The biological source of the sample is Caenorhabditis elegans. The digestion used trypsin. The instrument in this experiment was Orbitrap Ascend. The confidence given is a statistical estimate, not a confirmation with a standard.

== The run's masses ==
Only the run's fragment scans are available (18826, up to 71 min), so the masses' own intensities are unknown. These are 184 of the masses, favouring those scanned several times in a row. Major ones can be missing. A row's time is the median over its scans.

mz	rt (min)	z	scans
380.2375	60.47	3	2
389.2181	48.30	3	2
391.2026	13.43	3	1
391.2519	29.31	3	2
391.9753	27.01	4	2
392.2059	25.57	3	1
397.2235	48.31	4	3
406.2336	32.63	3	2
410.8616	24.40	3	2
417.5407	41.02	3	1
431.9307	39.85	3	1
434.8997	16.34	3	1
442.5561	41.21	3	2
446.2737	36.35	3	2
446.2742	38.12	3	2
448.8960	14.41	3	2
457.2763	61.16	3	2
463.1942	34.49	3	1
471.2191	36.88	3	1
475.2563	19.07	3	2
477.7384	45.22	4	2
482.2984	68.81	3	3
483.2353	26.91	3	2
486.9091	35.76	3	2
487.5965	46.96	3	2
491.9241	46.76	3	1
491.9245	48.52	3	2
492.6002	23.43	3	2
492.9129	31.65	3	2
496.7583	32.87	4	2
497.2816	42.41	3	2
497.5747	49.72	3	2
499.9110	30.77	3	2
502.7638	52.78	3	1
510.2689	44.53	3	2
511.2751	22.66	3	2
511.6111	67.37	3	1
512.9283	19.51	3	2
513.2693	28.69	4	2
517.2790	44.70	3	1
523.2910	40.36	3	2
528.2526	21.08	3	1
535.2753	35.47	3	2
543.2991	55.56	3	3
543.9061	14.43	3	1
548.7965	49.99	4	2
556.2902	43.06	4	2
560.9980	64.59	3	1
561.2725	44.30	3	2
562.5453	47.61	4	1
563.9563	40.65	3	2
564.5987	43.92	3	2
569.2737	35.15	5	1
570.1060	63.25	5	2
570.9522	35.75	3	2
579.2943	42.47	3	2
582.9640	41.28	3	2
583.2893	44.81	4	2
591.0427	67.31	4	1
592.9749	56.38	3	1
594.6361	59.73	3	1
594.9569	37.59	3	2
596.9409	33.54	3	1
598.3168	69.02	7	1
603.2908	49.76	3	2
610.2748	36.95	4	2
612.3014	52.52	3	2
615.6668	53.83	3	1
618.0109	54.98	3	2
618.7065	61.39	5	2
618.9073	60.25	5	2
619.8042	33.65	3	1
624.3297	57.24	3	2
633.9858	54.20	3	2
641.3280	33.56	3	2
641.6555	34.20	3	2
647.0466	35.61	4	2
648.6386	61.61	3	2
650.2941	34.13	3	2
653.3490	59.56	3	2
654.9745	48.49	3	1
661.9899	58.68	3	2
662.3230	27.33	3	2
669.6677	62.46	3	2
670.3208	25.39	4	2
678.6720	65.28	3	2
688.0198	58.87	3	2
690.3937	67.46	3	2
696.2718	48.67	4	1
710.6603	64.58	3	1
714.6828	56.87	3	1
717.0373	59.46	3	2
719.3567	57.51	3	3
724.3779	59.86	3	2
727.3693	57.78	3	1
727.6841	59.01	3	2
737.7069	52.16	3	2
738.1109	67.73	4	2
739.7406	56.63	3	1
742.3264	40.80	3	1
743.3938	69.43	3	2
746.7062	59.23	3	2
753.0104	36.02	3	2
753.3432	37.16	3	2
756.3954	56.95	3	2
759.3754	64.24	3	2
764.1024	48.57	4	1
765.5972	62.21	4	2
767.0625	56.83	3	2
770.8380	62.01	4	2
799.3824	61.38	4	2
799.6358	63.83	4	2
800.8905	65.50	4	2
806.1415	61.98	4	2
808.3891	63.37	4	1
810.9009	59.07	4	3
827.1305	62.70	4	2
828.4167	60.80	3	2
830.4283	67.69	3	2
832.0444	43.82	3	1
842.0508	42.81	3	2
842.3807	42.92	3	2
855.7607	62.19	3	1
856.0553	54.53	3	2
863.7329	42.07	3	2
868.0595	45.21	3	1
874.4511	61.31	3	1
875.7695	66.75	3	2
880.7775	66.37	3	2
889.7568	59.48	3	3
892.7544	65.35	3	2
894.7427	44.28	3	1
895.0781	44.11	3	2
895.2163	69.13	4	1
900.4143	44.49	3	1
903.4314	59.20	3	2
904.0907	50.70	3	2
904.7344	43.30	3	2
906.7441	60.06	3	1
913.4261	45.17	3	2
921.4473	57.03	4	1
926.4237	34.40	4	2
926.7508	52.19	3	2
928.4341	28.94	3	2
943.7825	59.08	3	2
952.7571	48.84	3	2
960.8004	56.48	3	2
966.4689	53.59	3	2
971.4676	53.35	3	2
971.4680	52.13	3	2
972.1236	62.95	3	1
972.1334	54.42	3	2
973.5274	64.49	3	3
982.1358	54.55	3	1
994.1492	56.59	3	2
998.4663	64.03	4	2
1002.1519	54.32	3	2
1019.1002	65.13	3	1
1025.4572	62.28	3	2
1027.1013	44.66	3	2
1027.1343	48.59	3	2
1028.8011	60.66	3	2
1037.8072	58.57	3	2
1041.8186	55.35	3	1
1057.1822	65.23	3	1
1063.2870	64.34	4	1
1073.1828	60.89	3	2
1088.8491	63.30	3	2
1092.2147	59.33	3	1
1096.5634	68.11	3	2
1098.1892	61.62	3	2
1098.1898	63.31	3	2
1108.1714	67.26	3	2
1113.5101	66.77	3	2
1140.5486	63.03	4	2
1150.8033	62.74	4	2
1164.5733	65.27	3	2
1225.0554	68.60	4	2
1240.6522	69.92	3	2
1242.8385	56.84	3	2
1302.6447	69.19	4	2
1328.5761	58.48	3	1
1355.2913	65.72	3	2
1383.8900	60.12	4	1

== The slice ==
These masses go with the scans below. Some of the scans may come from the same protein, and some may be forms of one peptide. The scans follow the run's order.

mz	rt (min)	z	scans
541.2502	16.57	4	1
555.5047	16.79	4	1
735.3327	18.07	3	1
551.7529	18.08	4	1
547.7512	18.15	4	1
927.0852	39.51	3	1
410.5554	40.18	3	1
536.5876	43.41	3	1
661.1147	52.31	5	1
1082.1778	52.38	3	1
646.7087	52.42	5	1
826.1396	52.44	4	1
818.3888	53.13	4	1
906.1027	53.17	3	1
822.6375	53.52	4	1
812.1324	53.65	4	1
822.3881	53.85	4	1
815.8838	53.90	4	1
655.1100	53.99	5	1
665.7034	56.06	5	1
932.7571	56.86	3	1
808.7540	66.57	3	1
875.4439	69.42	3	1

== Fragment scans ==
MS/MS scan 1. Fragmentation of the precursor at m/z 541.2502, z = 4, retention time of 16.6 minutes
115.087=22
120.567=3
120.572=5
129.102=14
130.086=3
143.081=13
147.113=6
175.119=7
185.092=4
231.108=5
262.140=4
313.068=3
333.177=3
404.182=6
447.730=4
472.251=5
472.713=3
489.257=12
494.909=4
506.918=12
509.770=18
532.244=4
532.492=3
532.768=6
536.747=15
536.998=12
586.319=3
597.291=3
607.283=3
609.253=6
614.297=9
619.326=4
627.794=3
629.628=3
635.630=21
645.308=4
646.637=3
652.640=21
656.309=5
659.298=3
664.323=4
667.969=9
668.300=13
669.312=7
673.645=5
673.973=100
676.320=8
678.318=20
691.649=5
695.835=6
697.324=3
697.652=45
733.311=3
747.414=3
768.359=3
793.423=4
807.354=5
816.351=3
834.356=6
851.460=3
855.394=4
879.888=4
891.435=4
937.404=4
Putative peptide: AADDRNETGRPATPTM[+15.9949]EADK (0.99)
Protein: Condensin complex subunit dpy-26 (dpy-26, G5EGE9)
Peak assignments: a2 at 115.087; y1-18 at 129.102; y1-17 at 130.086; b2 at 143.081; y1 at 147.113; y2 at 262.140; y3 at 333.177; y7^2 at 404.182; prec-18^4 at 536.747; prec-17^4 at 536.998; y16^3 at 597.291; y5 at 609.253; b12^2 at 627.794; y17^3 at 635.630; y12^2 at 645.308; b13-18^2 at 669.312; y18^3 at 673.973; b13^2 at 678.318; y13^2 at 695.835; y19^3 at 697.652; b15-18^2 at 768.359; y7 at 807.354

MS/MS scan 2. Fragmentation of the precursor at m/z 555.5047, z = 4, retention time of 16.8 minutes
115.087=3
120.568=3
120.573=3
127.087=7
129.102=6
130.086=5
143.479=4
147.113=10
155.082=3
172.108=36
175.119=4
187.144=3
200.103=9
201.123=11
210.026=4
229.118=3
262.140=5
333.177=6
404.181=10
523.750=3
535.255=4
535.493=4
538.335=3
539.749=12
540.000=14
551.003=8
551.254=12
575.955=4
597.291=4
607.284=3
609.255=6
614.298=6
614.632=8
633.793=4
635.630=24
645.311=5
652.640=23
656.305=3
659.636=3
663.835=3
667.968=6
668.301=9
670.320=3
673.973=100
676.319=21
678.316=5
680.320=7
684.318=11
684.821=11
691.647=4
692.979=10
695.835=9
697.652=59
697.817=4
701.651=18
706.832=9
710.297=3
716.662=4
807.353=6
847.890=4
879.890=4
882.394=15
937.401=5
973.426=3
Relative to scan 1, the neutral mass is about 57.02 Da heavier. Shared peaks include that scan's y7, y7^2, y12^2, y13^2, y16^3, y17^3, y18^3 and y19^3. Moved by the same mass, divided by the ion's charge: that scan's b2 to 200.103, b12^2 to 656.305, b13^2 to 706.832.
Putative peptide: [+57.0215]-AADDRNETGRPATPTM[+15.9949]EADK (0.65) or anything else (0.35)
Protein: Condensin complex subunit dpy-26 (dpy-26, G5EGE9), if the peptide is right
Peak assignments: y1-18 at 129.102; y1-17 at 130.086; y1 at 147.113; a2 at 172.108; b2 at 200.103; y2 at 262.140; y3 at 333.177; y7^2 at 404.181; prec-18^4 at 551.003; prec-17^4 at 551.254; y16^3 at 597.291; y5 at 609.255; y17^3 at 635.630; y12^2 at 645.311; b12^2 at 656.305; y13-64^2 at 663.835; y18^3 at 673.973; y13^2 at 695.835; y19^3 at 697.652; b13-18^2 at 697.817; b13^2 at 706.832; y6 at 710.297; y7 at 807.353

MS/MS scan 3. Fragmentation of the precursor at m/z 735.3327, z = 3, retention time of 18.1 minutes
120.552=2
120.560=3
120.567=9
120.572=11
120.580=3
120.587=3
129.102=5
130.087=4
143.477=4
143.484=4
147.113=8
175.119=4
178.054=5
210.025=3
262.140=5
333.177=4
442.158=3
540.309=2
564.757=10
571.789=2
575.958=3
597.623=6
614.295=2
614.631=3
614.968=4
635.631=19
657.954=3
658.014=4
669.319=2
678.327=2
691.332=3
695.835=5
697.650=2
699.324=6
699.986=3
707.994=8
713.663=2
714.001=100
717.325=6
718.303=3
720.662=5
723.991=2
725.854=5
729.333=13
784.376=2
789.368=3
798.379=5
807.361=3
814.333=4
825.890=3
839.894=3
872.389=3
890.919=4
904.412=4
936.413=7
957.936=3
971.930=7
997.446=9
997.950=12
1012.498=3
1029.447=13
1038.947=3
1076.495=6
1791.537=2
Putative peptide: [+42.0106]-AADDRNETGRPATPTM[+15.9949]EADK (0.25) or anything else (0.75)
Protein: Condensin complex subunit dpy-26 (dpy-26, G5EGE9), if the peptide is right
Peak assignments: y1-18 at 129.102; y1-17 at 130.087; y1 at 147.113; y2 at 262.140; y3 at 333.177; b10^2 at 564.757; y17^3 at 635.631; y13^2 at 695.835; y19^3 at 697.650; b13^2 at 699.324; prec-64^3 at 714.001; prec-18^3 at 729.333; b15-18^2 at 789.368; b15^2 at 798.379; y7 at 807.361; b7 at 814.333; b17^2 at 936.413; b18^2 at 971.930; y10-64 at 1012.498; b19^2 at 1029.447; y10 at 1076.495

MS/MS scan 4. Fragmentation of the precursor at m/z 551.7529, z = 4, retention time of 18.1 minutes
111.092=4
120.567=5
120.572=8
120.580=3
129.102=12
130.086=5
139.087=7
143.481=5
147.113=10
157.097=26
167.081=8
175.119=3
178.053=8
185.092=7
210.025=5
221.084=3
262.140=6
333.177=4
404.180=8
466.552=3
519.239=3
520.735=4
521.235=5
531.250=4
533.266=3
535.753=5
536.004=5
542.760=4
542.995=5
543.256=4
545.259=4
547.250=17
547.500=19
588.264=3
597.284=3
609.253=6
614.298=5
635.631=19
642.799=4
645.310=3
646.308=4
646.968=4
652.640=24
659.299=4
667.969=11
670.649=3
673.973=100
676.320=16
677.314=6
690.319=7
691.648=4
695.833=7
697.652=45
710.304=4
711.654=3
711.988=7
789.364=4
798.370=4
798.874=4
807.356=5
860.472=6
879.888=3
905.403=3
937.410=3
Against scan 1, this peptide measures about 42.01 Da heavier. Shared peaks include scan 1's y7, y7^2, y12^2, y13^2, y16^3, y17^3, y18^3 and y19^3. Shifted by that mass: scan 1's b2 to 185.092.
Putative peptide: [+42.0106]-AADDRNETGRPATPTM[+15.9949]EADK (0.85) or anything else (0.15)
Protein: Condensin complex subunit dpy-26 (dpy-26, G5EGE9)
Peak assignments: y1-18 at 129.102; y1-17 at 130.086; y1 at 147.113; a2 at 157.097; b2-18 at 167.081; b2 at 185.092; y2 at 262.140; y3 at 333.177; y7^2 at 404.180; b13^3 at 466.552; prec-64^4 at 535.753; prec-64^4 isotope at 536.004; y15^3 at 545.259; prec-18^4 at 547.250; prec-17^4 at 547.500; y16^3 at 597.284; y5 at 609.253; y17^3 at 635.631; y12^2 at 645.310; y6-64 at 646.308; y18^3 at 673.973; b13-18^2 at 690.319; y13^2 at 695.833; y19^3 at 697.652; y6 at 710.304; b15-18^2 at 789.364; b15^2 at 798.370; b15^2 isotope at 798.874; y7 at 807.356

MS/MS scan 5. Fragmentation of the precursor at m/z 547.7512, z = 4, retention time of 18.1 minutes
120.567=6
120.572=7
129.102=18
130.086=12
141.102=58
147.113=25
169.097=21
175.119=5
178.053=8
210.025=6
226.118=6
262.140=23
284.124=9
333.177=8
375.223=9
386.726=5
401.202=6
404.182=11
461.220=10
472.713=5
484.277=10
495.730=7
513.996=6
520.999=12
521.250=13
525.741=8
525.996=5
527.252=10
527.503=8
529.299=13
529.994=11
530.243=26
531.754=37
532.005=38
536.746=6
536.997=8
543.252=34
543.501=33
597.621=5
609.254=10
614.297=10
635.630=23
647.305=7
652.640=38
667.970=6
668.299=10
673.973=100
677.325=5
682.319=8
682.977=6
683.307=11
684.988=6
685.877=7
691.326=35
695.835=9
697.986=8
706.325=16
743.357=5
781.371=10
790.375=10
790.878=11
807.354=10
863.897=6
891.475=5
Putative peptide: [+26.0157]-AADDRNETGRPATPTM[+15.9949]EADK (0.35) or anything else (0.65)
Protein: Condensin complex subunit dpy-26 (dpy-26, G5EGE9), if the peptide is right
Peak assignments: y1-18 at 129.102; y1-17 at 130.086; a2 at 141.102; y1 at 147.113; b2 at 169.097; y2 at 262.140; b3 at 284.124; y3 at 333.177; y7^2 at 404.182; b13^3 at 461.220; b15^3 at 527.252; prec-64^4 at 531.754; prec-64^4 isotope at 532.005; prec-18^4 at 543.252; prec-17^4 at 543.501; y5 at 609.254; y17^3 at 635.630; y18^3 at 673.973; b13-18^2 at 682.319; b13^2 at 691.326; y13^2 at 695.835; y7-64 at 743.357; b15-18^2 at 781.371; b15^2 at 790.375; b15^2 isotope at 790.878; y7 at 807.354; b16^2 at 863.897

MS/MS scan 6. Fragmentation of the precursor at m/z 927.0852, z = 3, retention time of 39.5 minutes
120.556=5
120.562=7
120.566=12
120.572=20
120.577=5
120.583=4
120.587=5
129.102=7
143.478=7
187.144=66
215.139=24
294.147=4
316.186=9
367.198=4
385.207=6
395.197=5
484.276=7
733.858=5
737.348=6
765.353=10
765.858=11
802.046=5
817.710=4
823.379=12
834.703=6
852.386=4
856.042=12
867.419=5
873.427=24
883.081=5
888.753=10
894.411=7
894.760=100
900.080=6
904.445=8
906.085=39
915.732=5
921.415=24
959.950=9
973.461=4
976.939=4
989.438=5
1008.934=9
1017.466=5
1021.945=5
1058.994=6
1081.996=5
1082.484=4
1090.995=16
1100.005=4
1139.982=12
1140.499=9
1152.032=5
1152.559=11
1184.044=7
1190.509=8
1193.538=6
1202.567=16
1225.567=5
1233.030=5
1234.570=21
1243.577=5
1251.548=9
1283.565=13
Putative peptide: TLTSVFDYRS[+79.9663]PNKSNHDVNETM[+15.9949]K (0.60) or TLTS[+79.9663]VFDYRSPNKSNHDVNETM[+15.9949]K (0.20) or TLTSVFDY[+79.9663]RSPNKSNHDVNETM[+15.9949]K (0.05)
Protein: Condensin complex subunit dpy-26 (dpy-26, G5EGE9)
Peak assignments, assuming the first: y1-18 at 129.102; a2 at 187.144; b2 at 215.139; y2 at 294.147; b3 at 316.186; b4-18 at 385.207; y3 at 395.197; b5-18 at 484.276; y6 at 737.348; y13^2 at 765.353; y13^2 isotope at 765.858; y7 at 852.386; prec-17^3 at 921.415; y8 at 989.438; b17^2 at 1021.945; b10-98 at 1152.559; y10 at 1190.509

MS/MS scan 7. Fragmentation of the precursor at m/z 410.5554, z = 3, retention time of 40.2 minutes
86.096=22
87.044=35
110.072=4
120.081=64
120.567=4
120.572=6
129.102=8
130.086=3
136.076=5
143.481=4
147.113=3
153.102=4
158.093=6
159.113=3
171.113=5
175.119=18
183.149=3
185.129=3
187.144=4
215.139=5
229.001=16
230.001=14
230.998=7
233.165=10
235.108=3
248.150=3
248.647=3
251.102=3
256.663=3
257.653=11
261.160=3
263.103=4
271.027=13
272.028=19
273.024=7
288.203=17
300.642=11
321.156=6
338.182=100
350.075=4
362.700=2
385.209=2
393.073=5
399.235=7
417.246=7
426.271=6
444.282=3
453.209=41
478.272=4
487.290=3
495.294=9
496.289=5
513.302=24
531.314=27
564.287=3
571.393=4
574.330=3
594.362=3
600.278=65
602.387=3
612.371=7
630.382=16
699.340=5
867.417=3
Putative peptide: KTLTSVFDYR (0.99)
Protein: Condensin complex subunit dpy-26 (dpy-26, G5EGE9)
Peak assignments: immonium L/I at 86.096; immonium F at 120.081; immonium Y at 136.076; y1-17 at 158.093; y1 at 175.119; internal-TL-28 at 187.144; internal-TL at 215.139; internal-FD-28 at 235.108; internal-FD at 263.103; y4^2 at 300.642; y2-17 at 321.156; y2 at 338.182; b4-18 at 426.271; b4 at 444.282; y3 at 453.209; b5-18 at 513.302; b5 at 531.314; y4 at 600.278; a6 at 602.387; b6-18 at 612.371; b6 at 630.382; y5 at 699.340

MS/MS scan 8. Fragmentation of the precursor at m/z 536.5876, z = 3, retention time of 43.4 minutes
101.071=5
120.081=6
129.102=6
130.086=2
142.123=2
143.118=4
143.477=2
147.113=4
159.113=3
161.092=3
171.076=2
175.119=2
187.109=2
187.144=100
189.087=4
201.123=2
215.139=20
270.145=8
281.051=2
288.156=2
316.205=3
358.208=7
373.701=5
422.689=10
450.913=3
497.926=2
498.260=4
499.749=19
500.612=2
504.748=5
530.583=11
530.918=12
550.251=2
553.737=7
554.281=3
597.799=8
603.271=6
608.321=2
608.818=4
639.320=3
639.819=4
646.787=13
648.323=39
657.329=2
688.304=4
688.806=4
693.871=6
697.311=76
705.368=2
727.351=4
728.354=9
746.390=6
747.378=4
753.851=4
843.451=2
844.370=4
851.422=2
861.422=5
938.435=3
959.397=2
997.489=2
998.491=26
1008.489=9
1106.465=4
Putative peptide: TLTSVFDYRS[+79.9663]PNK (0.99)
Protein: Condensin complex subunit dpy-26 (dpy-26, G5EGE9)
Peak assignments: immonium F at 120.081; y1-18 at 129.102; y1-17 at 130.086; y1 at 147.113; internal-SV-28 at 159.113; internal-TS-28 at 161.092; internal-TS-18 at 171.076; internal-SV at 187.109; a2 at 187.144; internal-TS at 189.087; b2 at 215.139; internal-TSV-18 at 270.145; internal-TSV at 288.156; y3 at 358.208; y6-98^2 at 373.701; y6^2 at 422.689; y8-98^2 at 504.748; prec-18^3 at 530.583; prec-18^3 isotope at 530.918; y8^2 at 553.737; y9-98^2 at 554.281; y10-98^2 at 597.799; y9^2 at 603.271; y10^2 at 646.787; y11-98^2 at 648.323; y11-18^2 at 688.304; y11-18^2 isotope at 688.806; y11^2 at 697.311; y6-98 at 746.390; y12^2 at 753.851; y6 at 844.370; y7-98 at 861.422; y7 at 959.397; y8-98 at 1008.489; y8 at 1106.465

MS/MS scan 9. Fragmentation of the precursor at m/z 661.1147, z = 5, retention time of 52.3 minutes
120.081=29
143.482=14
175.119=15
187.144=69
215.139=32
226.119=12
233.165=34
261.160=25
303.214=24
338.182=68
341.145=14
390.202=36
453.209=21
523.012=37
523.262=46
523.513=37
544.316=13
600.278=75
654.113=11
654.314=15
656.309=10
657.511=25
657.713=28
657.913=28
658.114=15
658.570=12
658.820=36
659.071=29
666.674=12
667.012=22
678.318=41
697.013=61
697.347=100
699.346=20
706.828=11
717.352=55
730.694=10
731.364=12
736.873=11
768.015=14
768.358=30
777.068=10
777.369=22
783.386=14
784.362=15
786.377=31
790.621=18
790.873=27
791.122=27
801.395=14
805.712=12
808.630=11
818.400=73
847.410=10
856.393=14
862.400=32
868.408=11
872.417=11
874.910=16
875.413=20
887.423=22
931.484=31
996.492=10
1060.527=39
Putative peptide: AADDRNETGRPATPTM[+15.9949]EADK[+57.0215]TLTSVFDYR (0.25) or AADDRNETGRPATPTM[+15.9949]EAD[+57.0215]KTLTSVFDYR (0.10) or anything else (0.65)
Protein: Condensin complex subunit dpy-26 (dpy-26, G5EGE9), if the peptide is right
Peak assignments, assuming the first: immonium F at 120.081; y1 at 175.119; y2 at 338.182; y3 at 453.209; y4 at 600.278; prec-18^5 at 657.511; prec-17^5 at 657.713; prec-17^5 isotope at 657.913; prec-17^5 2nd isotope at 658.114; b13^2 at 678.318; y5 at 699.346; y12^2 at 736.873; b21^3 at 768.015; b15^2 at 777.369; y6 at 786.377; y13^2 at 801.395; b22^3 at 805.712; b24^3 at 868.408; y14^2 at 874.910; y14^2 isotope at 875.413; y7 at 887.423

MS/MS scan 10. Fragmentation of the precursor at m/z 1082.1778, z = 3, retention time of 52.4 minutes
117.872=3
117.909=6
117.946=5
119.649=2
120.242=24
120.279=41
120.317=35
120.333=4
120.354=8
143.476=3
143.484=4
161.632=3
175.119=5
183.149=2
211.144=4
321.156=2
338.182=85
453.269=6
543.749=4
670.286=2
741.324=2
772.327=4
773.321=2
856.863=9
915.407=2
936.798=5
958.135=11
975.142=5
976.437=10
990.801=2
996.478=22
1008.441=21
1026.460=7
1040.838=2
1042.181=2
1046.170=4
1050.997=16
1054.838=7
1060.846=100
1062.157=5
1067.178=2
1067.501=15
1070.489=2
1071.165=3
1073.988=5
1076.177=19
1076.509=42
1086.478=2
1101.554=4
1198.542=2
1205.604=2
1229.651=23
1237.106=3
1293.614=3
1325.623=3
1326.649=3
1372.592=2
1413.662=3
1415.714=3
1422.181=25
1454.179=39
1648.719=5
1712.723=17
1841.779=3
Compared with scan 1, this peptide measures about 1082.54 Da heavier. Shifted by that mass, divided by the ion's charge: scan 1's y1 to 1229.651 (y10 here), y3 to 1415.714 (y12 here), y13^2 to 1237.106 (y22^2 here), y17^3 to 996.478 (y26^3 here).
Putative peptide: AADDRNETGRPATPTM[+15.9949]EADKTLTSVFDYR (0.90)
Protein: Condensin complex subunit dpy-26 (dpy-26, G5EGE9)
Peak assignments: y1 at 175.119; y2-17 at 321.156; y2 at 338.182; b10^2 at 543.749; b7 at 772.327; b17^2 at 915.407; y26^3 at 996.478; b19^2 at 1008.441; prec-64^3 at 1060.846; prec-18^3 at 1076.177; prec-17^3 at 1076.509; y9 at 1101.554; y10 at 1229.651; y22^2 at 1237.106; y12 at 1415.714; b27^2 at 1454.179

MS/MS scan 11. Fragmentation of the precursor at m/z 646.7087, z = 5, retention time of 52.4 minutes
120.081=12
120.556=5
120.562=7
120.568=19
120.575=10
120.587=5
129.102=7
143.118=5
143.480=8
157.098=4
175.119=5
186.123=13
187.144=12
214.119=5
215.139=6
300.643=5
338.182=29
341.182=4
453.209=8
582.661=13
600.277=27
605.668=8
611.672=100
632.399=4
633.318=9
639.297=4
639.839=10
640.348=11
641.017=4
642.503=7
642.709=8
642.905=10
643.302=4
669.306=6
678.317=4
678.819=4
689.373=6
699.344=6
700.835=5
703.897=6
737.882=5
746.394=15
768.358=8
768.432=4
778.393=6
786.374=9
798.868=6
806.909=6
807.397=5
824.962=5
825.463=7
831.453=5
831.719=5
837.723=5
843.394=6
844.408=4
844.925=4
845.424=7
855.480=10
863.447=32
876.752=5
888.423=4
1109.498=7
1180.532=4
Putative peptide: AADDRNETGRPATPTMEADKTLTSVFDYR at M+1 (0.35) or AADDRN[+0.9840]ETGRPATPTMEADKTLTSVFDYR (0.30) or anything else (0.35)
Protein: Condensin complex subunit dpy-26 (dpy-26, G5EGE9), if the peptide is right
Peak assignments, assuming the first: immonium F at 120.081; y1 at 175.119; y4^2 at 300.643; y2 at 338.182; y3 at 453.209; y4 at 600.277; prec-18^5 at 642.905; b13-18^2 at 669.306; b13^2 at 678.317; b13^2 isotope at 678.819; y5 at 699.344; y6 at 786.374

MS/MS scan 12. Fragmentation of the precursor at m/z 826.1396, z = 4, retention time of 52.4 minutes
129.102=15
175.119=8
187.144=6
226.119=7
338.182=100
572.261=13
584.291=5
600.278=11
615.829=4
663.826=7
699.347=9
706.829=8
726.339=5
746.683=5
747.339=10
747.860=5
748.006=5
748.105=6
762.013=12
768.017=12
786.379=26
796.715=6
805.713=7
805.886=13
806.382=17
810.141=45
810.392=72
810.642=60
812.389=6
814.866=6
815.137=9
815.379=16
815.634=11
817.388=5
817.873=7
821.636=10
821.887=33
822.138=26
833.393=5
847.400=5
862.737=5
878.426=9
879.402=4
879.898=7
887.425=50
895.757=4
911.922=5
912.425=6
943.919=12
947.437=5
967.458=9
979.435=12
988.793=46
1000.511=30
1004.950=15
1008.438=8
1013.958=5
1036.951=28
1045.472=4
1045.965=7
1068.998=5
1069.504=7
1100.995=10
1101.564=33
Putative peptide: AAD[+57.0215]DRNETGRPATPTM[+15.9949]EADKTLTSVFDYR (0.20) or AADD[+57.0215]RNETGRPATPTM[+15.9949]EADKTLTSVFDYR (0.20) or AADDRNE[+57.0215]TGRPATPTM[+15.9949]EADKTLTSVFDYR (0.20) or [+57.0215]-AADDRNETGRPATPTM[+15.9949]EADKTLTSVFDYR (0.05) or anything else (0.35)
Protein: Condensin complex subunit dpy-26 (dpy-26, G5EGE9), if the peptide is right
Peak assignments, assuming the first: y1 at 175.119; y2 at 338.182; b10^2 at 572.261; y4 at 600.278; y5 at 699.347; b13^2 at 706.829; b21^3 at 768.017; y6 at 786.379; b22^3 at 805.713; b15^2 at 805.886; b15^2 isotope at 806.382; prec-64^4 at 810.141; prec-64^4 isotope at 810.392; prec-64^4 2nd isotope at 810.642; prec-18^4 at 821.636; prec-17^4 at 821.887; prec-17^4 isotope at 822.138; b16^2 at 879.402; b16^2 isotope at 879.898; y7 at 887.425; b17^2 at 943.919; b18^2 at 979.435; b27^3 at 988.793; y8 at 1000.511; b19^2 at 1036.951; b20^2 at 1100.995; y9 at 1101.564

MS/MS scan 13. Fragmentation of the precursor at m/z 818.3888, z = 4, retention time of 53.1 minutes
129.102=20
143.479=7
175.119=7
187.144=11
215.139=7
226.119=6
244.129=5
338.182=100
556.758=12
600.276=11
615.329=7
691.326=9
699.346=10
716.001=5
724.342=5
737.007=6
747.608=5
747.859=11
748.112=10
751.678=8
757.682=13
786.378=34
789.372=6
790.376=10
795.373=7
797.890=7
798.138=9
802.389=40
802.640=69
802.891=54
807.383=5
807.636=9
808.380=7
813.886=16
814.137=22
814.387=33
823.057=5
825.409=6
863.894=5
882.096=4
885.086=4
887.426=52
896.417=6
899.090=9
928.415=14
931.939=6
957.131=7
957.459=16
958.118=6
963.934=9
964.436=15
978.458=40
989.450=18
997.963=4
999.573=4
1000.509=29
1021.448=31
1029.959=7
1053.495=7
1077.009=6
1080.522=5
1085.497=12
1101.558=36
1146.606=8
Putative peptide: [+26.0157]-AADDRNETGRPATPTM[+15.9949]EADKTLTSVFDYR (0.30) or anything else (0.70)
Protein: Condensin complex subunit dpy-26 (dpy-26, G5EGE9), if the peptide is right
Peak assignments: y1 at 175.119; internal-TL-28 at 187.144; internal-TL at 215.139; internal-DK at 244.129; y2 at 338.182; b10^2 at 556.758; y4 at 600.276; y10^2 at 615.329; b13^2 at 691.326; y5 at 699.346; y26^4 at 747.608; y26^4 isotope at 747.859; y26^4 2nd isotope at 748.112; b21^3 at 757.682; y6 at 786.378; b15^2 at 790.376; b22^3 at 795.373; prec-64^4 at 802.389; prec-64^4 isotope at 802.640; prec-64^4 2nd isotope at 802.891; prec-18^4 at 813.886; prec-17^4 at 814.137; prec-17^4 isotope at 814.387; b16^2 at 863.894; y7 at 887.426; b17^2 at 928.415; b18^2 at 963.934; b18^2 isotope at 964.436; b27^3 at 978.458; y8 at 1000.509; b19^2 at 1021.448; b20^2 at 1085.497; y9 at 1101.558

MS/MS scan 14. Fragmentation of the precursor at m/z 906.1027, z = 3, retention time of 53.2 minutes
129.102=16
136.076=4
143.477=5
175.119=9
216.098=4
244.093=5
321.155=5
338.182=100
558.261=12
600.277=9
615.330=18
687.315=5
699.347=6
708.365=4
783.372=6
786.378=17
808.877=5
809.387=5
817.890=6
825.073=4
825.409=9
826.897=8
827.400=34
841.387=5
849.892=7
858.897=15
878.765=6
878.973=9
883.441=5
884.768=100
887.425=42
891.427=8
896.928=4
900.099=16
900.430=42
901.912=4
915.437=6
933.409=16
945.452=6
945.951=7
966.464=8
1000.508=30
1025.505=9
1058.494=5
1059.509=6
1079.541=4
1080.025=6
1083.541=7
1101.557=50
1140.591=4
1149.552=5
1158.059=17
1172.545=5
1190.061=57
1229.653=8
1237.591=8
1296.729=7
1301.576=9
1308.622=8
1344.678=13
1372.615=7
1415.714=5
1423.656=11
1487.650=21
Compared with scan 10, this peptide measures about 528.23 Da lighter. Recurring here: that scan's y1, y2, y9, y10 and y12. Moved by the same mass, divided by the ion's charge: scan 10's b27^2 to 1190.061 (b22^2 here).
Putative peptide: NETGRPATPTM[+15.9949]EADKTLTSVFDYR (0.99)
Protein: Condensin complex subunit dpy-26 (dpy-26, G5EGE9)
Peak assignments: immonium Y at 136.076; y1 at 175.119; a2 at 216.098; b2 at 244.093; y2-17 at 321.155; y2 at 338.182; b5 at 558.261; y4 at 600.277; y10^2 at 615.330; y5 at 699.347; y12^2 at 708.365; y6 at 786.378; b8-18 at 809.387; y22^3 at 825.073; y22^3 isotope at 825.409; b8 at 827.400; b16-18^2 at 849.892; b16^2 at 858.897; prec-64^3 at 884.768; y7 at 887.425; y15^2 at 896.928; prec-18^3 at 900.099; prec-17^3 at 900.430; b17^2 at 915.437; y16^2 at 945.452; y16^2 isotope at 945.951; y8 at 1000.508; b10 at 1025.505; y19^2 at 1080.025; y9-18 at 1083.541; y9 at 1101.557; y20-17^2 at 1149.552; b11 at 1172.545; b22^2 at 1190.061; y10 at 1229.653; b12 at 1301.576; b13-64 at 1308.622; y11 at 1344.678; b13 at 1372.615; y12 at 1415.714; b14 at 1487.650

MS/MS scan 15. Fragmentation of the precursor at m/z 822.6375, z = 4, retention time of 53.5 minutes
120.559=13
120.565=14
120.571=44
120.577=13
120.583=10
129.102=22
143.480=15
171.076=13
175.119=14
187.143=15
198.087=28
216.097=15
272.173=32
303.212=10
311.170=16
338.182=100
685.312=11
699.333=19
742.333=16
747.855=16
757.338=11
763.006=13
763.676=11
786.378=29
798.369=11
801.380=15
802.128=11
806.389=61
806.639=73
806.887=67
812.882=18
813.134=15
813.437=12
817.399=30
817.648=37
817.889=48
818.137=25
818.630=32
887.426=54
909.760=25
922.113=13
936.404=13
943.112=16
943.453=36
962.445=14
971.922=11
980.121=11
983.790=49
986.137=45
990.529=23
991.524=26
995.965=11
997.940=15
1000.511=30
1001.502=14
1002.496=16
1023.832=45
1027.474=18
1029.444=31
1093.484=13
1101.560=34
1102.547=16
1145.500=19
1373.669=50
Putative peptide: [+43.0058]-AADDRNETGRPATPTM[+15.9949]EADKTLTSVFDYR (0.30) or anything else (0.70)
Protein: Condensin complex subunit dpy-26 (dpy-26, G5EGE9), if the peptide is right
Peak assignments: y1 at 175.119; y2 at 338.182; y6 at 786.378; prec-64^4 at 806.639; prec-64^4 isotope at 806.887; prec-18^4 at 818.137; y7 at 887.426; y17^2 at 995.965; y8 at 1000.511; y9 at 1101.560

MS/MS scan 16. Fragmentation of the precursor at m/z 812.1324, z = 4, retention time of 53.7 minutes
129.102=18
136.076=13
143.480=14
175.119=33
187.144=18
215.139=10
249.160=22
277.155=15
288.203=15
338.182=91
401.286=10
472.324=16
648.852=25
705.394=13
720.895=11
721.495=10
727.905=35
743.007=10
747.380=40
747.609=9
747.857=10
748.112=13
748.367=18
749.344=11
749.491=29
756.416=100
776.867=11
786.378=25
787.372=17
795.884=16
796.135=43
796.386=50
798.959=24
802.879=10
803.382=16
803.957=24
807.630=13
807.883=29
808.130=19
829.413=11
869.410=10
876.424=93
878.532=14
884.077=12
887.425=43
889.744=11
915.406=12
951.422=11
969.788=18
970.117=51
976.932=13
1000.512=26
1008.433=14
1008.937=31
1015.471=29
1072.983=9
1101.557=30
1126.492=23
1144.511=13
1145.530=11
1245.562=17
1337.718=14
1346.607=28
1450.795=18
Putative peptide: AADDRN[+0.9840]ETGRPATPTM[+15.9949]EADKTLTSVFDYR (0.35) or anything else (0.65)
Protein: Condensin complex subunit dpy-26 (dpy-26, G5EGE9), if the peptide is right
Peak assignments: immonium Y at 136.076; y1 at 175.119; y2 at 338.182; y26^4 at 747.857; y26^4 isotope at 748.112; y26^4 2nd isotope at 748.367; b21^3 at 749.344; y6 at 786.378; prec-64^4 at 796.135; prec-64^4 isotope at 796.386; prec-18^4 at 807.630; prec-17^4 at 807.883; prec-17^4 isotope at 808.130; y7-18 at 869.410; y7 at 887.425; b18^2 at 951.422; b27^3 at 970.117; y8 at 1000.512; b19^2 at 1008.937; b20^2 at 1072.983; y9 at 1101.557

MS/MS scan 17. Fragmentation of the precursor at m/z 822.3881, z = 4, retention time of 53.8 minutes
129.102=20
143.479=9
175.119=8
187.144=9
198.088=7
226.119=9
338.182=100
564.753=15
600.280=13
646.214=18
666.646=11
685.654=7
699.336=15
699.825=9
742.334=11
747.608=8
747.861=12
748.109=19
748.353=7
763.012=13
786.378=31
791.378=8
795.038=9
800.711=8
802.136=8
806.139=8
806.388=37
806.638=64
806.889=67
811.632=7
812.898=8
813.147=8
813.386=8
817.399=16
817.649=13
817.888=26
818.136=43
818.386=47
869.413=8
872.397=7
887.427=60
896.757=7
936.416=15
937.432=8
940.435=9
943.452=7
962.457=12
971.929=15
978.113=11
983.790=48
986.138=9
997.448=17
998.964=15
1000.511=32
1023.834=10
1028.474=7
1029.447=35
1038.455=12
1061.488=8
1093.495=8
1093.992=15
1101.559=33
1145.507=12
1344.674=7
Putative peptide: [+42.0106]-AADDRNETGRPATPTM[+15.9949]EADKTLTSVFDYR (0.30) or anything else (0.70)
Protein: Condensin complex subunit dpy-26 (dpy-26, G5EGE9), if the peptide is right
Peak assignments: y1 at 175.119; y2 at 338.182; b10^2 at 564.753; y4 at 600.280; y26^4 at 747.608; b14^2 at 747.861; b21^3 at 763.012; y6 at 786.378; b22^3 at 800.711; prec-64^4 at 806.388; prec-64^4 isotope at 806.638; prec-64^4 2nd isotope at 806.889; prec-18^4 at 817.888; prec-17^4 at 818.136; prec-17^4 isotope at 818.386; y7-18 at 869.413; y7 at 887.427; b17^2 at 936.416; b18^2 at 971.929; b27^3 at 983.790; y8 at 1000.511; b19^2 at 1029.447; b20^2 at 1093.495; b20^2 isotope at 1093.992; y9 at 1101.559; y11 at 1344.674

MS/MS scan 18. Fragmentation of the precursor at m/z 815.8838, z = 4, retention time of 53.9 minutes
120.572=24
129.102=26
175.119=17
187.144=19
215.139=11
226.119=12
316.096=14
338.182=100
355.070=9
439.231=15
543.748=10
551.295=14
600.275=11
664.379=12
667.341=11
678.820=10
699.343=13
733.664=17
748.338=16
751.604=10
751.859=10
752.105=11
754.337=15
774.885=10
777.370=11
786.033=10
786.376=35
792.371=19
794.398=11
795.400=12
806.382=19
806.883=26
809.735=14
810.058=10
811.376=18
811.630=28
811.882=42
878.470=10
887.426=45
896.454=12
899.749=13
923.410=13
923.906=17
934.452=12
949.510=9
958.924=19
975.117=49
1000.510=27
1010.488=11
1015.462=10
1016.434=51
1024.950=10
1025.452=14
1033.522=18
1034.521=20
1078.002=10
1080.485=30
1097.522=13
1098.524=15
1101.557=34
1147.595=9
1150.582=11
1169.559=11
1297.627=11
Putative peptide: AADDRNETGRPATPTM[+31.9898]EADKTLTSVFDYR (0.40) or anything else (0.60)
Protein: Condensin complex subunit dpy-26 (dpy-26, G5EGE9), if the peptide is right
Peak assignments: y1 at 175.119; internal-TL-28 at 187.144; internal-TL at 215.139; y2 at 338.182; b10^2 at 543.748; y4 at 600.275; y5 at 699.343; y26^4 at 751.604; y26^4 isotope at 751.859; y26^4 2nd isotope at 752.105; b21^3 at 754.337; b15^2 at 777.370; y6 at 786.376; prec-18^4 at 811.376; prec-17^4 at 811.630; prec-17^4 isotope at 811.882; y7 at 887.426; b17^2 at 923.410; b17^2 isotope at 923.906; b18^2 at 958.924; b27^3 at 975.117; y8 at 1000.510; b19^2 at 1016.434; b20^2 at 1080.485; y9 at 1101.557

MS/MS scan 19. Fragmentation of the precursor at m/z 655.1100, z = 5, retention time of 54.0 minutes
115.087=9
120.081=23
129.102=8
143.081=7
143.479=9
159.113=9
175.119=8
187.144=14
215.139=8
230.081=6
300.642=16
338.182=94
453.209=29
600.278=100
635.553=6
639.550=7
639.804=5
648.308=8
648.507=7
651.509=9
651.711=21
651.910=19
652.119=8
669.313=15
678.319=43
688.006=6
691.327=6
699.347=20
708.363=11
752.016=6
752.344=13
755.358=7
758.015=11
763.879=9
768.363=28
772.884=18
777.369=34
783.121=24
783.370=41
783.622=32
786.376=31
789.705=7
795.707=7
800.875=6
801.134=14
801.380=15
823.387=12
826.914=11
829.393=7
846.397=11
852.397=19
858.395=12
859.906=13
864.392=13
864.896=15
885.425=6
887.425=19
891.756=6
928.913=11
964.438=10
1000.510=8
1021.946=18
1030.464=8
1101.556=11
Putative peptide: unassigned

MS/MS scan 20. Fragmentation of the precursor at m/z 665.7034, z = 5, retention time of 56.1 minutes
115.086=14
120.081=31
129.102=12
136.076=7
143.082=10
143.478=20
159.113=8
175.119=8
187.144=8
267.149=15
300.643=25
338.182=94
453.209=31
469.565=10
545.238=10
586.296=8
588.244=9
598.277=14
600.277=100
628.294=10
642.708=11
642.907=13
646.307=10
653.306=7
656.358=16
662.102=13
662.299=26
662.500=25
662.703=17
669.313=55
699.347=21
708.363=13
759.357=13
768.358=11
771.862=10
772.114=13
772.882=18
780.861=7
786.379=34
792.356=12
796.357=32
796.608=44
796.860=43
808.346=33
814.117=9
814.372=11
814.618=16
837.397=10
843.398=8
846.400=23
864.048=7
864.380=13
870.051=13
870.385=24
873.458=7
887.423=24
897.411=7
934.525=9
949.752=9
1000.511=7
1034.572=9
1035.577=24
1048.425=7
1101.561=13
Relative to scan 10, this peptide measures about 79.97 Da heavier. Recurring here: scan 10's y1, y2 and y9. Moved by the same mass, divided by the ion's charge: that scan's b19^2 to 1048.425.
Putative peptide: AADDRNETGRPAT[+79.9663]PTM[+15.9949]EADKTLTSVFDYR (0.60) or AADDRNET[+79.9663]GRPATPTM[+15.9949]EADKTLTSVFDYR (0.15) or anything else (0.25)
Protein: Condensin complex subunit dpy-26 (dpy-26, G5EGE9), if the peptide is right
Peak assignments, assuming the first: a2 at 115.086; immonium F at 120.081; immonium Y at 136.076; b2 at 143.082; y1 at 175.119; y4^2 at 300.643; y2 at 338.182; y3 at 453.209; b15^3 at 545.238; y4 at 600.277; prec-18^5 at 662.102; prec-17^5 at 662.299; prec-17^5 isotope at 662.500; prec-17^5 2nd isotope at 662.703; b13-98^2 at 669.313; y5 at 699.347; y12^2 at 708.363; y13^2 at 772.882; y6 at 786.379; b15-18^2 at 808.346; y14-18^2 at 837.397; y14^2 at 846.400; y7 at 887.423; y8 at 1000.511; b19^2 at 1048.425; y9 at 1101.561

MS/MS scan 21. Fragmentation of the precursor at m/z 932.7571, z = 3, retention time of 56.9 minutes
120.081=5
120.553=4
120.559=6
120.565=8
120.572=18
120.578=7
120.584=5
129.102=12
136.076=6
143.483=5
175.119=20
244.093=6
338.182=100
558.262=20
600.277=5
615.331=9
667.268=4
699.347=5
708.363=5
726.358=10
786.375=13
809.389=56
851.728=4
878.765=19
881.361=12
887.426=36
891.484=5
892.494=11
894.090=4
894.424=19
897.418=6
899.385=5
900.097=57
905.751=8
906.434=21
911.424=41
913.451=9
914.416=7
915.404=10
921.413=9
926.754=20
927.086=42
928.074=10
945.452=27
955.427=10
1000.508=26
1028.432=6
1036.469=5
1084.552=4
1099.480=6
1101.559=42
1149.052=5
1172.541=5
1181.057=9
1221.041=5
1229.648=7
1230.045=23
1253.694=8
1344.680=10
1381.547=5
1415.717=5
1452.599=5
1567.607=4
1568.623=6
Compared with scan 14, this peptide measures about 79.96 Da heavier. The peaks in common include scan 14's y8, y9, y10, y10^2, y11, y12, y12^2 and y16^2. Shifted by that mass, divided by the ion's charge: scan 14's b12 to 1381.547, b14 to 1567.607, b17^2 to 955.427, b22^2 to 1230.045, y22^3 to 851.728.
Putative peptide: NETGRPAT[+79.9663]PTM[+15.9949]EADKTLTSVFDYR (0.70) or NETGRPAT[+79.9663]P[+15.9949]TMEADKTLTSVFDYR (0.30)
Protein: Condensin complex subunit dpy-26 (dpy-26, G5EGE9)
Peak assignments, assuming the first: immonium F at 120.081; immonium Y at 136.076; y1 at 175.119; b2 at 244.093; y2 at 338.182; b5 at 558.262; y4 at 600.277; y10^2 at 615.331; y5 at 699.347; y12^2 at 708.363; b7 at 726.358; y6 at 786.375; b8-98 at 809.389; y22^3 at 851.728; y7 at 887.426; prec-98^3 at 900.097; prec-64^3 at 911.424; y16-64^2 at 913.451; prec-18^3 at 926.754; prec-17^3 at 927.086; y16^2 at 945.452; b17^2 at 955.427; y8 at 1000.508; y9 at 1101.559; b21^2 at 1172.541; b22-98^2 at 1181.057; b22-18^2 at 1221.041; y10 at 1229.648; b22^2 at 1230.045; y11 at 1344.680; b12 at 1381.547; y12 at 1415.717; b14 at 1567.607; b14 isotope at 1568.623

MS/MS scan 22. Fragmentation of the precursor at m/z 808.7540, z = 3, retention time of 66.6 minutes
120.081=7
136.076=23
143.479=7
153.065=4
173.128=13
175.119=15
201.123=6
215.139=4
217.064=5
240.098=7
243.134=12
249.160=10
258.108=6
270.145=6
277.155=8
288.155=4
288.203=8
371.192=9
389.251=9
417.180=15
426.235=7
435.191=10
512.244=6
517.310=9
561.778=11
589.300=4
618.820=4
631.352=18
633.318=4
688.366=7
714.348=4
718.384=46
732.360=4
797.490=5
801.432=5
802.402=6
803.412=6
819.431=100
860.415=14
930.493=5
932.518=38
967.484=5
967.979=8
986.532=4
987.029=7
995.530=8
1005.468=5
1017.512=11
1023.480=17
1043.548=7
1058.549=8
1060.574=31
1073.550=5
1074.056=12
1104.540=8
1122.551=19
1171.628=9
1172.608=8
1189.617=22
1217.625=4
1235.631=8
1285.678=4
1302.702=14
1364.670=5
Putative peptide: SLSM[+15.9949]PSIQYVLEQLTSNQTLR (0.99)
Protein: Condensin complex subunit dpy-26 (dpy-26, G5EGE9)
Peak assignments: immonium Y at 136.076; a2 at 173.128; y1 at 175.119; b2 at 201.123; internal-LT at 215.139; internal-EQ-18 at 240.098; internal-LE at 243.134; internal-EQ at 258.108; b3-18 at 270.145; b3 at 288.155; y2 at 288.203; b4-64 at 371.192; y3 at 389.251; b4-18 at 417.180; internal-PSIQ at 426.235; b4 at 435.191; y4 at 517.310; internal-PSIQY at 589.300; y5 at 631.352; internal-PSIQYV at 688.366; b7-18 at 714.348; y6 at 718.384; b7 at 732.360; y7-17 at 802.402; y7-17 isotope at 803.412; y7 at 819.431; b8 at 860.415; y8 at 932.518; y17-18^2 at 986.532; y17-17^2 at 987.029; y17^2 at 995.530; b9-18 at 1005.468; b9 at 1023.480; y9-17 at 1043.548; b10-64 at 1058.549; y9 at 1060.574; b10-18 at 1104.540; b10 at 1122.551; b11-64 at 1171.628; y10 at 1189.617; b11-18 at 1217.625; b11 at 1235.631; y11-17 at 1285.678; y11 at 1302.702; b12 at 1364.670

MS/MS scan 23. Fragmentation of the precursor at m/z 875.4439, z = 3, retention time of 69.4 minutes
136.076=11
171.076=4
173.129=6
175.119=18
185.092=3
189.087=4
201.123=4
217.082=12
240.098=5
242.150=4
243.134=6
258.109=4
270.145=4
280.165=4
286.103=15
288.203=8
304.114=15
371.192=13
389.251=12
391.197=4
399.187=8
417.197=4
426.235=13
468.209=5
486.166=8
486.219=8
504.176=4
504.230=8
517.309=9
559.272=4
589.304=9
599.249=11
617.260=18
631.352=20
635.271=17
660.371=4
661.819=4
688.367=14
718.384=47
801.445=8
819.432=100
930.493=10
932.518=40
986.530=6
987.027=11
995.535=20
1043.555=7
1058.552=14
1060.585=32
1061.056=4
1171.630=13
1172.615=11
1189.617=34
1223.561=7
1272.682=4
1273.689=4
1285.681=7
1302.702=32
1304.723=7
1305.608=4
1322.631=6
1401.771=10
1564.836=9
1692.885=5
Compared with scan 22, the neutral mass is about 200.07 Da heavier. Shared peaks include that scan's y4, y5, y6, y7, y8, y10, y11 and y17^2. Moved by the same mass: scan 22's b4 to 635.271 (b6 here), b9 to 1223.561 (b11 here), b10 to 1322.631 (b12 here).
Putative peptide: TDSLSMPSIQYVLEQLTSNQTLR (0.99)
Protein: Condensin complex subunit dpy-26 (dpy-26, G5EGE9)
Peak assignments: immonium Y at 136.076; internal-SL-28 at 173.129; y1 at 175.119; internal-PS at 185.092; a2 at 189.087; internal-SL at 201.123; b2 at 217.082; internal-EQ-18 at 240.098; internal-IQ at 242.150; internal-LE at 243.134; internal-EQ at 258.109; b3-18 at 286.103; y2 at 288.203; b3 at 304.114; internal-LEQ at 371.192; y3 at 389.251; internal-QYV at 391.197; b4-18 at 399.187; b4 at 417.197; internal-PSIQ at 426.235; b5-18 at 486.219; b5 at 504.230; y4 at 517.309; b6-18 at 617.260; y5 at 631.352; b6 at 635.271; internal-PSIQYV at 688.367; y6 at 718.384; y7 at 819.432; y8 at 932.518; y17-18^2 at 986.530; y17-17^2 at 987.027; y17^2 at 995.535; y9-17 at 1043.555; y18^2 at 1061.056; y10 at 1189.617; b11 at 1223.561; y11-17 at 1285.681; y11 at 1302.702; b12-17 at 1305.608; b12 at 1322.631; y12 at 1401.771; y13 at 1564.836; y14 at 1692.885

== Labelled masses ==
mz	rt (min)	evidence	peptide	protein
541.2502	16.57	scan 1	AADDRNETGRPATPTM[+15.9949]EADK	dpy-26
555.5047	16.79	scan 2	[+57.0215]-AADDRNETGRPATPTM[+15.9949]EADK (uncertain)	dpy-26, if the peptide is right
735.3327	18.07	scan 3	[+42.0106]-AADDRNETGRPATPTM[+15.9949]EADK (only a guess)	dpy-26, if the peptide is right
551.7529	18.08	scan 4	[+42.0106]-AADDRNETGRPATPTM[+15.9949]EADK	dpy-26
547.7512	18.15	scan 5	[+26.0157]-AADDRNETGRPATPTM[+15.9949]EADK (only a guess)	dpy-26, if the peptide is right
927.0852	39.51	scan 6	TLTSVFDYRS[+79.9663]PNKSNHDVNETM[+15.9949]K (site uncertain)	dpy-26
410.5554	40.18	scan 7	KTLTSVFDYR	dpy-26
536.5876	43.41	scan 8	TLTSVFDYRS[+79.9663]PNK	dpy-26
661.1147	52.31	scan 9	AADDRNETGRPATPTM[+15.9949]EADK[+57.0215]TLTSVFDYR (only a guess)	dpy-26, if the peptide is right
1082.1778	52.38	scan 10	AADDRNETGRPATPTM[+15.9949]EADKTLTSVFDYR	dpy-26
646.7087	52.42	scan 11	AADDRNETGRPATPTMEADKTLTSVFDYR at M+1 (only a guess)	dpy-26, if the peptide is right
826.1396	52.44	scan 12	AAD[+57.0215]DRNETGRPATPTM[+15.9949]EADKTLTSVFDYR (only a guess)	dpy-26, if the peptide is right
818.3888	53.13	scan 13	[+26.0157]-AADDRNETGRPATPTM[+15.9949]EADKTLTSVFDYR (only a guess)	dpy-26, if the peptide is right
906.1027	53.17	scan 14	NETGRPATPTM[+15.9949]EADKTLTSVFDYR	dpy-26
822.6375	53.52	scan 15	[+43.0058]-AADDRNETGRPATPTM[+15.9949]EADKTLTSVFDYR (only a guess)	dpy-26, if the peptide is right
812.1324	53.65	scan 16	AADDRN[+0.9840]ETGRPATPTM[+15.9949]EADKTLTSVFDYR (only a guess)	dpy-26, if the peptide is right
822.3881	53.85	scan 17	[+42.0106]-AADDRNETGRPATPTM[+15.9949]EADKTLTSVFDYR (only a guess)	dpy-26, if the peptide is right
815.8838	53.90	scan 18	AADDRNETGRPATPTM[+31.9898]EADKTLTSVFDYR (only a guess)	dpy-26, if the peptide is right
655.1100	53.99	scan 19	unlabelled	-
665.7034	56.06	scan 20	AADDRNETGRPAT[+79.9663]PTM[+15.9949]EADKTLTSVFDYR (uncertain)	dpy-26, if the peptide is right
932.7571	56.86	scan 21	NETGRPAT[+79.9663]PTM[+15.9949]EADKTLTSVFDYR (site uncertain)	dpy-26
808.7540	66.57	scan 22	SLSM[+15.9949]PSIQYVLEQLTSNQTLR	dpy-26
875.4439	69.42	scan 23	TDSLSMPSIQYVLEQLTSNQTLR	dpy-26

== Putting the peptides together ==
- Scans 1, 4, 6, 7, 8, 10, 14, 21, 22 and 23: 8 peptides of Condensin complex subunit dpy-26 (dpy-26, G5EGE9). These scans cover residues 1018-1040 and 1048-1090 of its 1263 residues. Scans 2, 3, 5, 9, 11, 12, 13, 15, 16, 17, 18 and 20 may belong here too.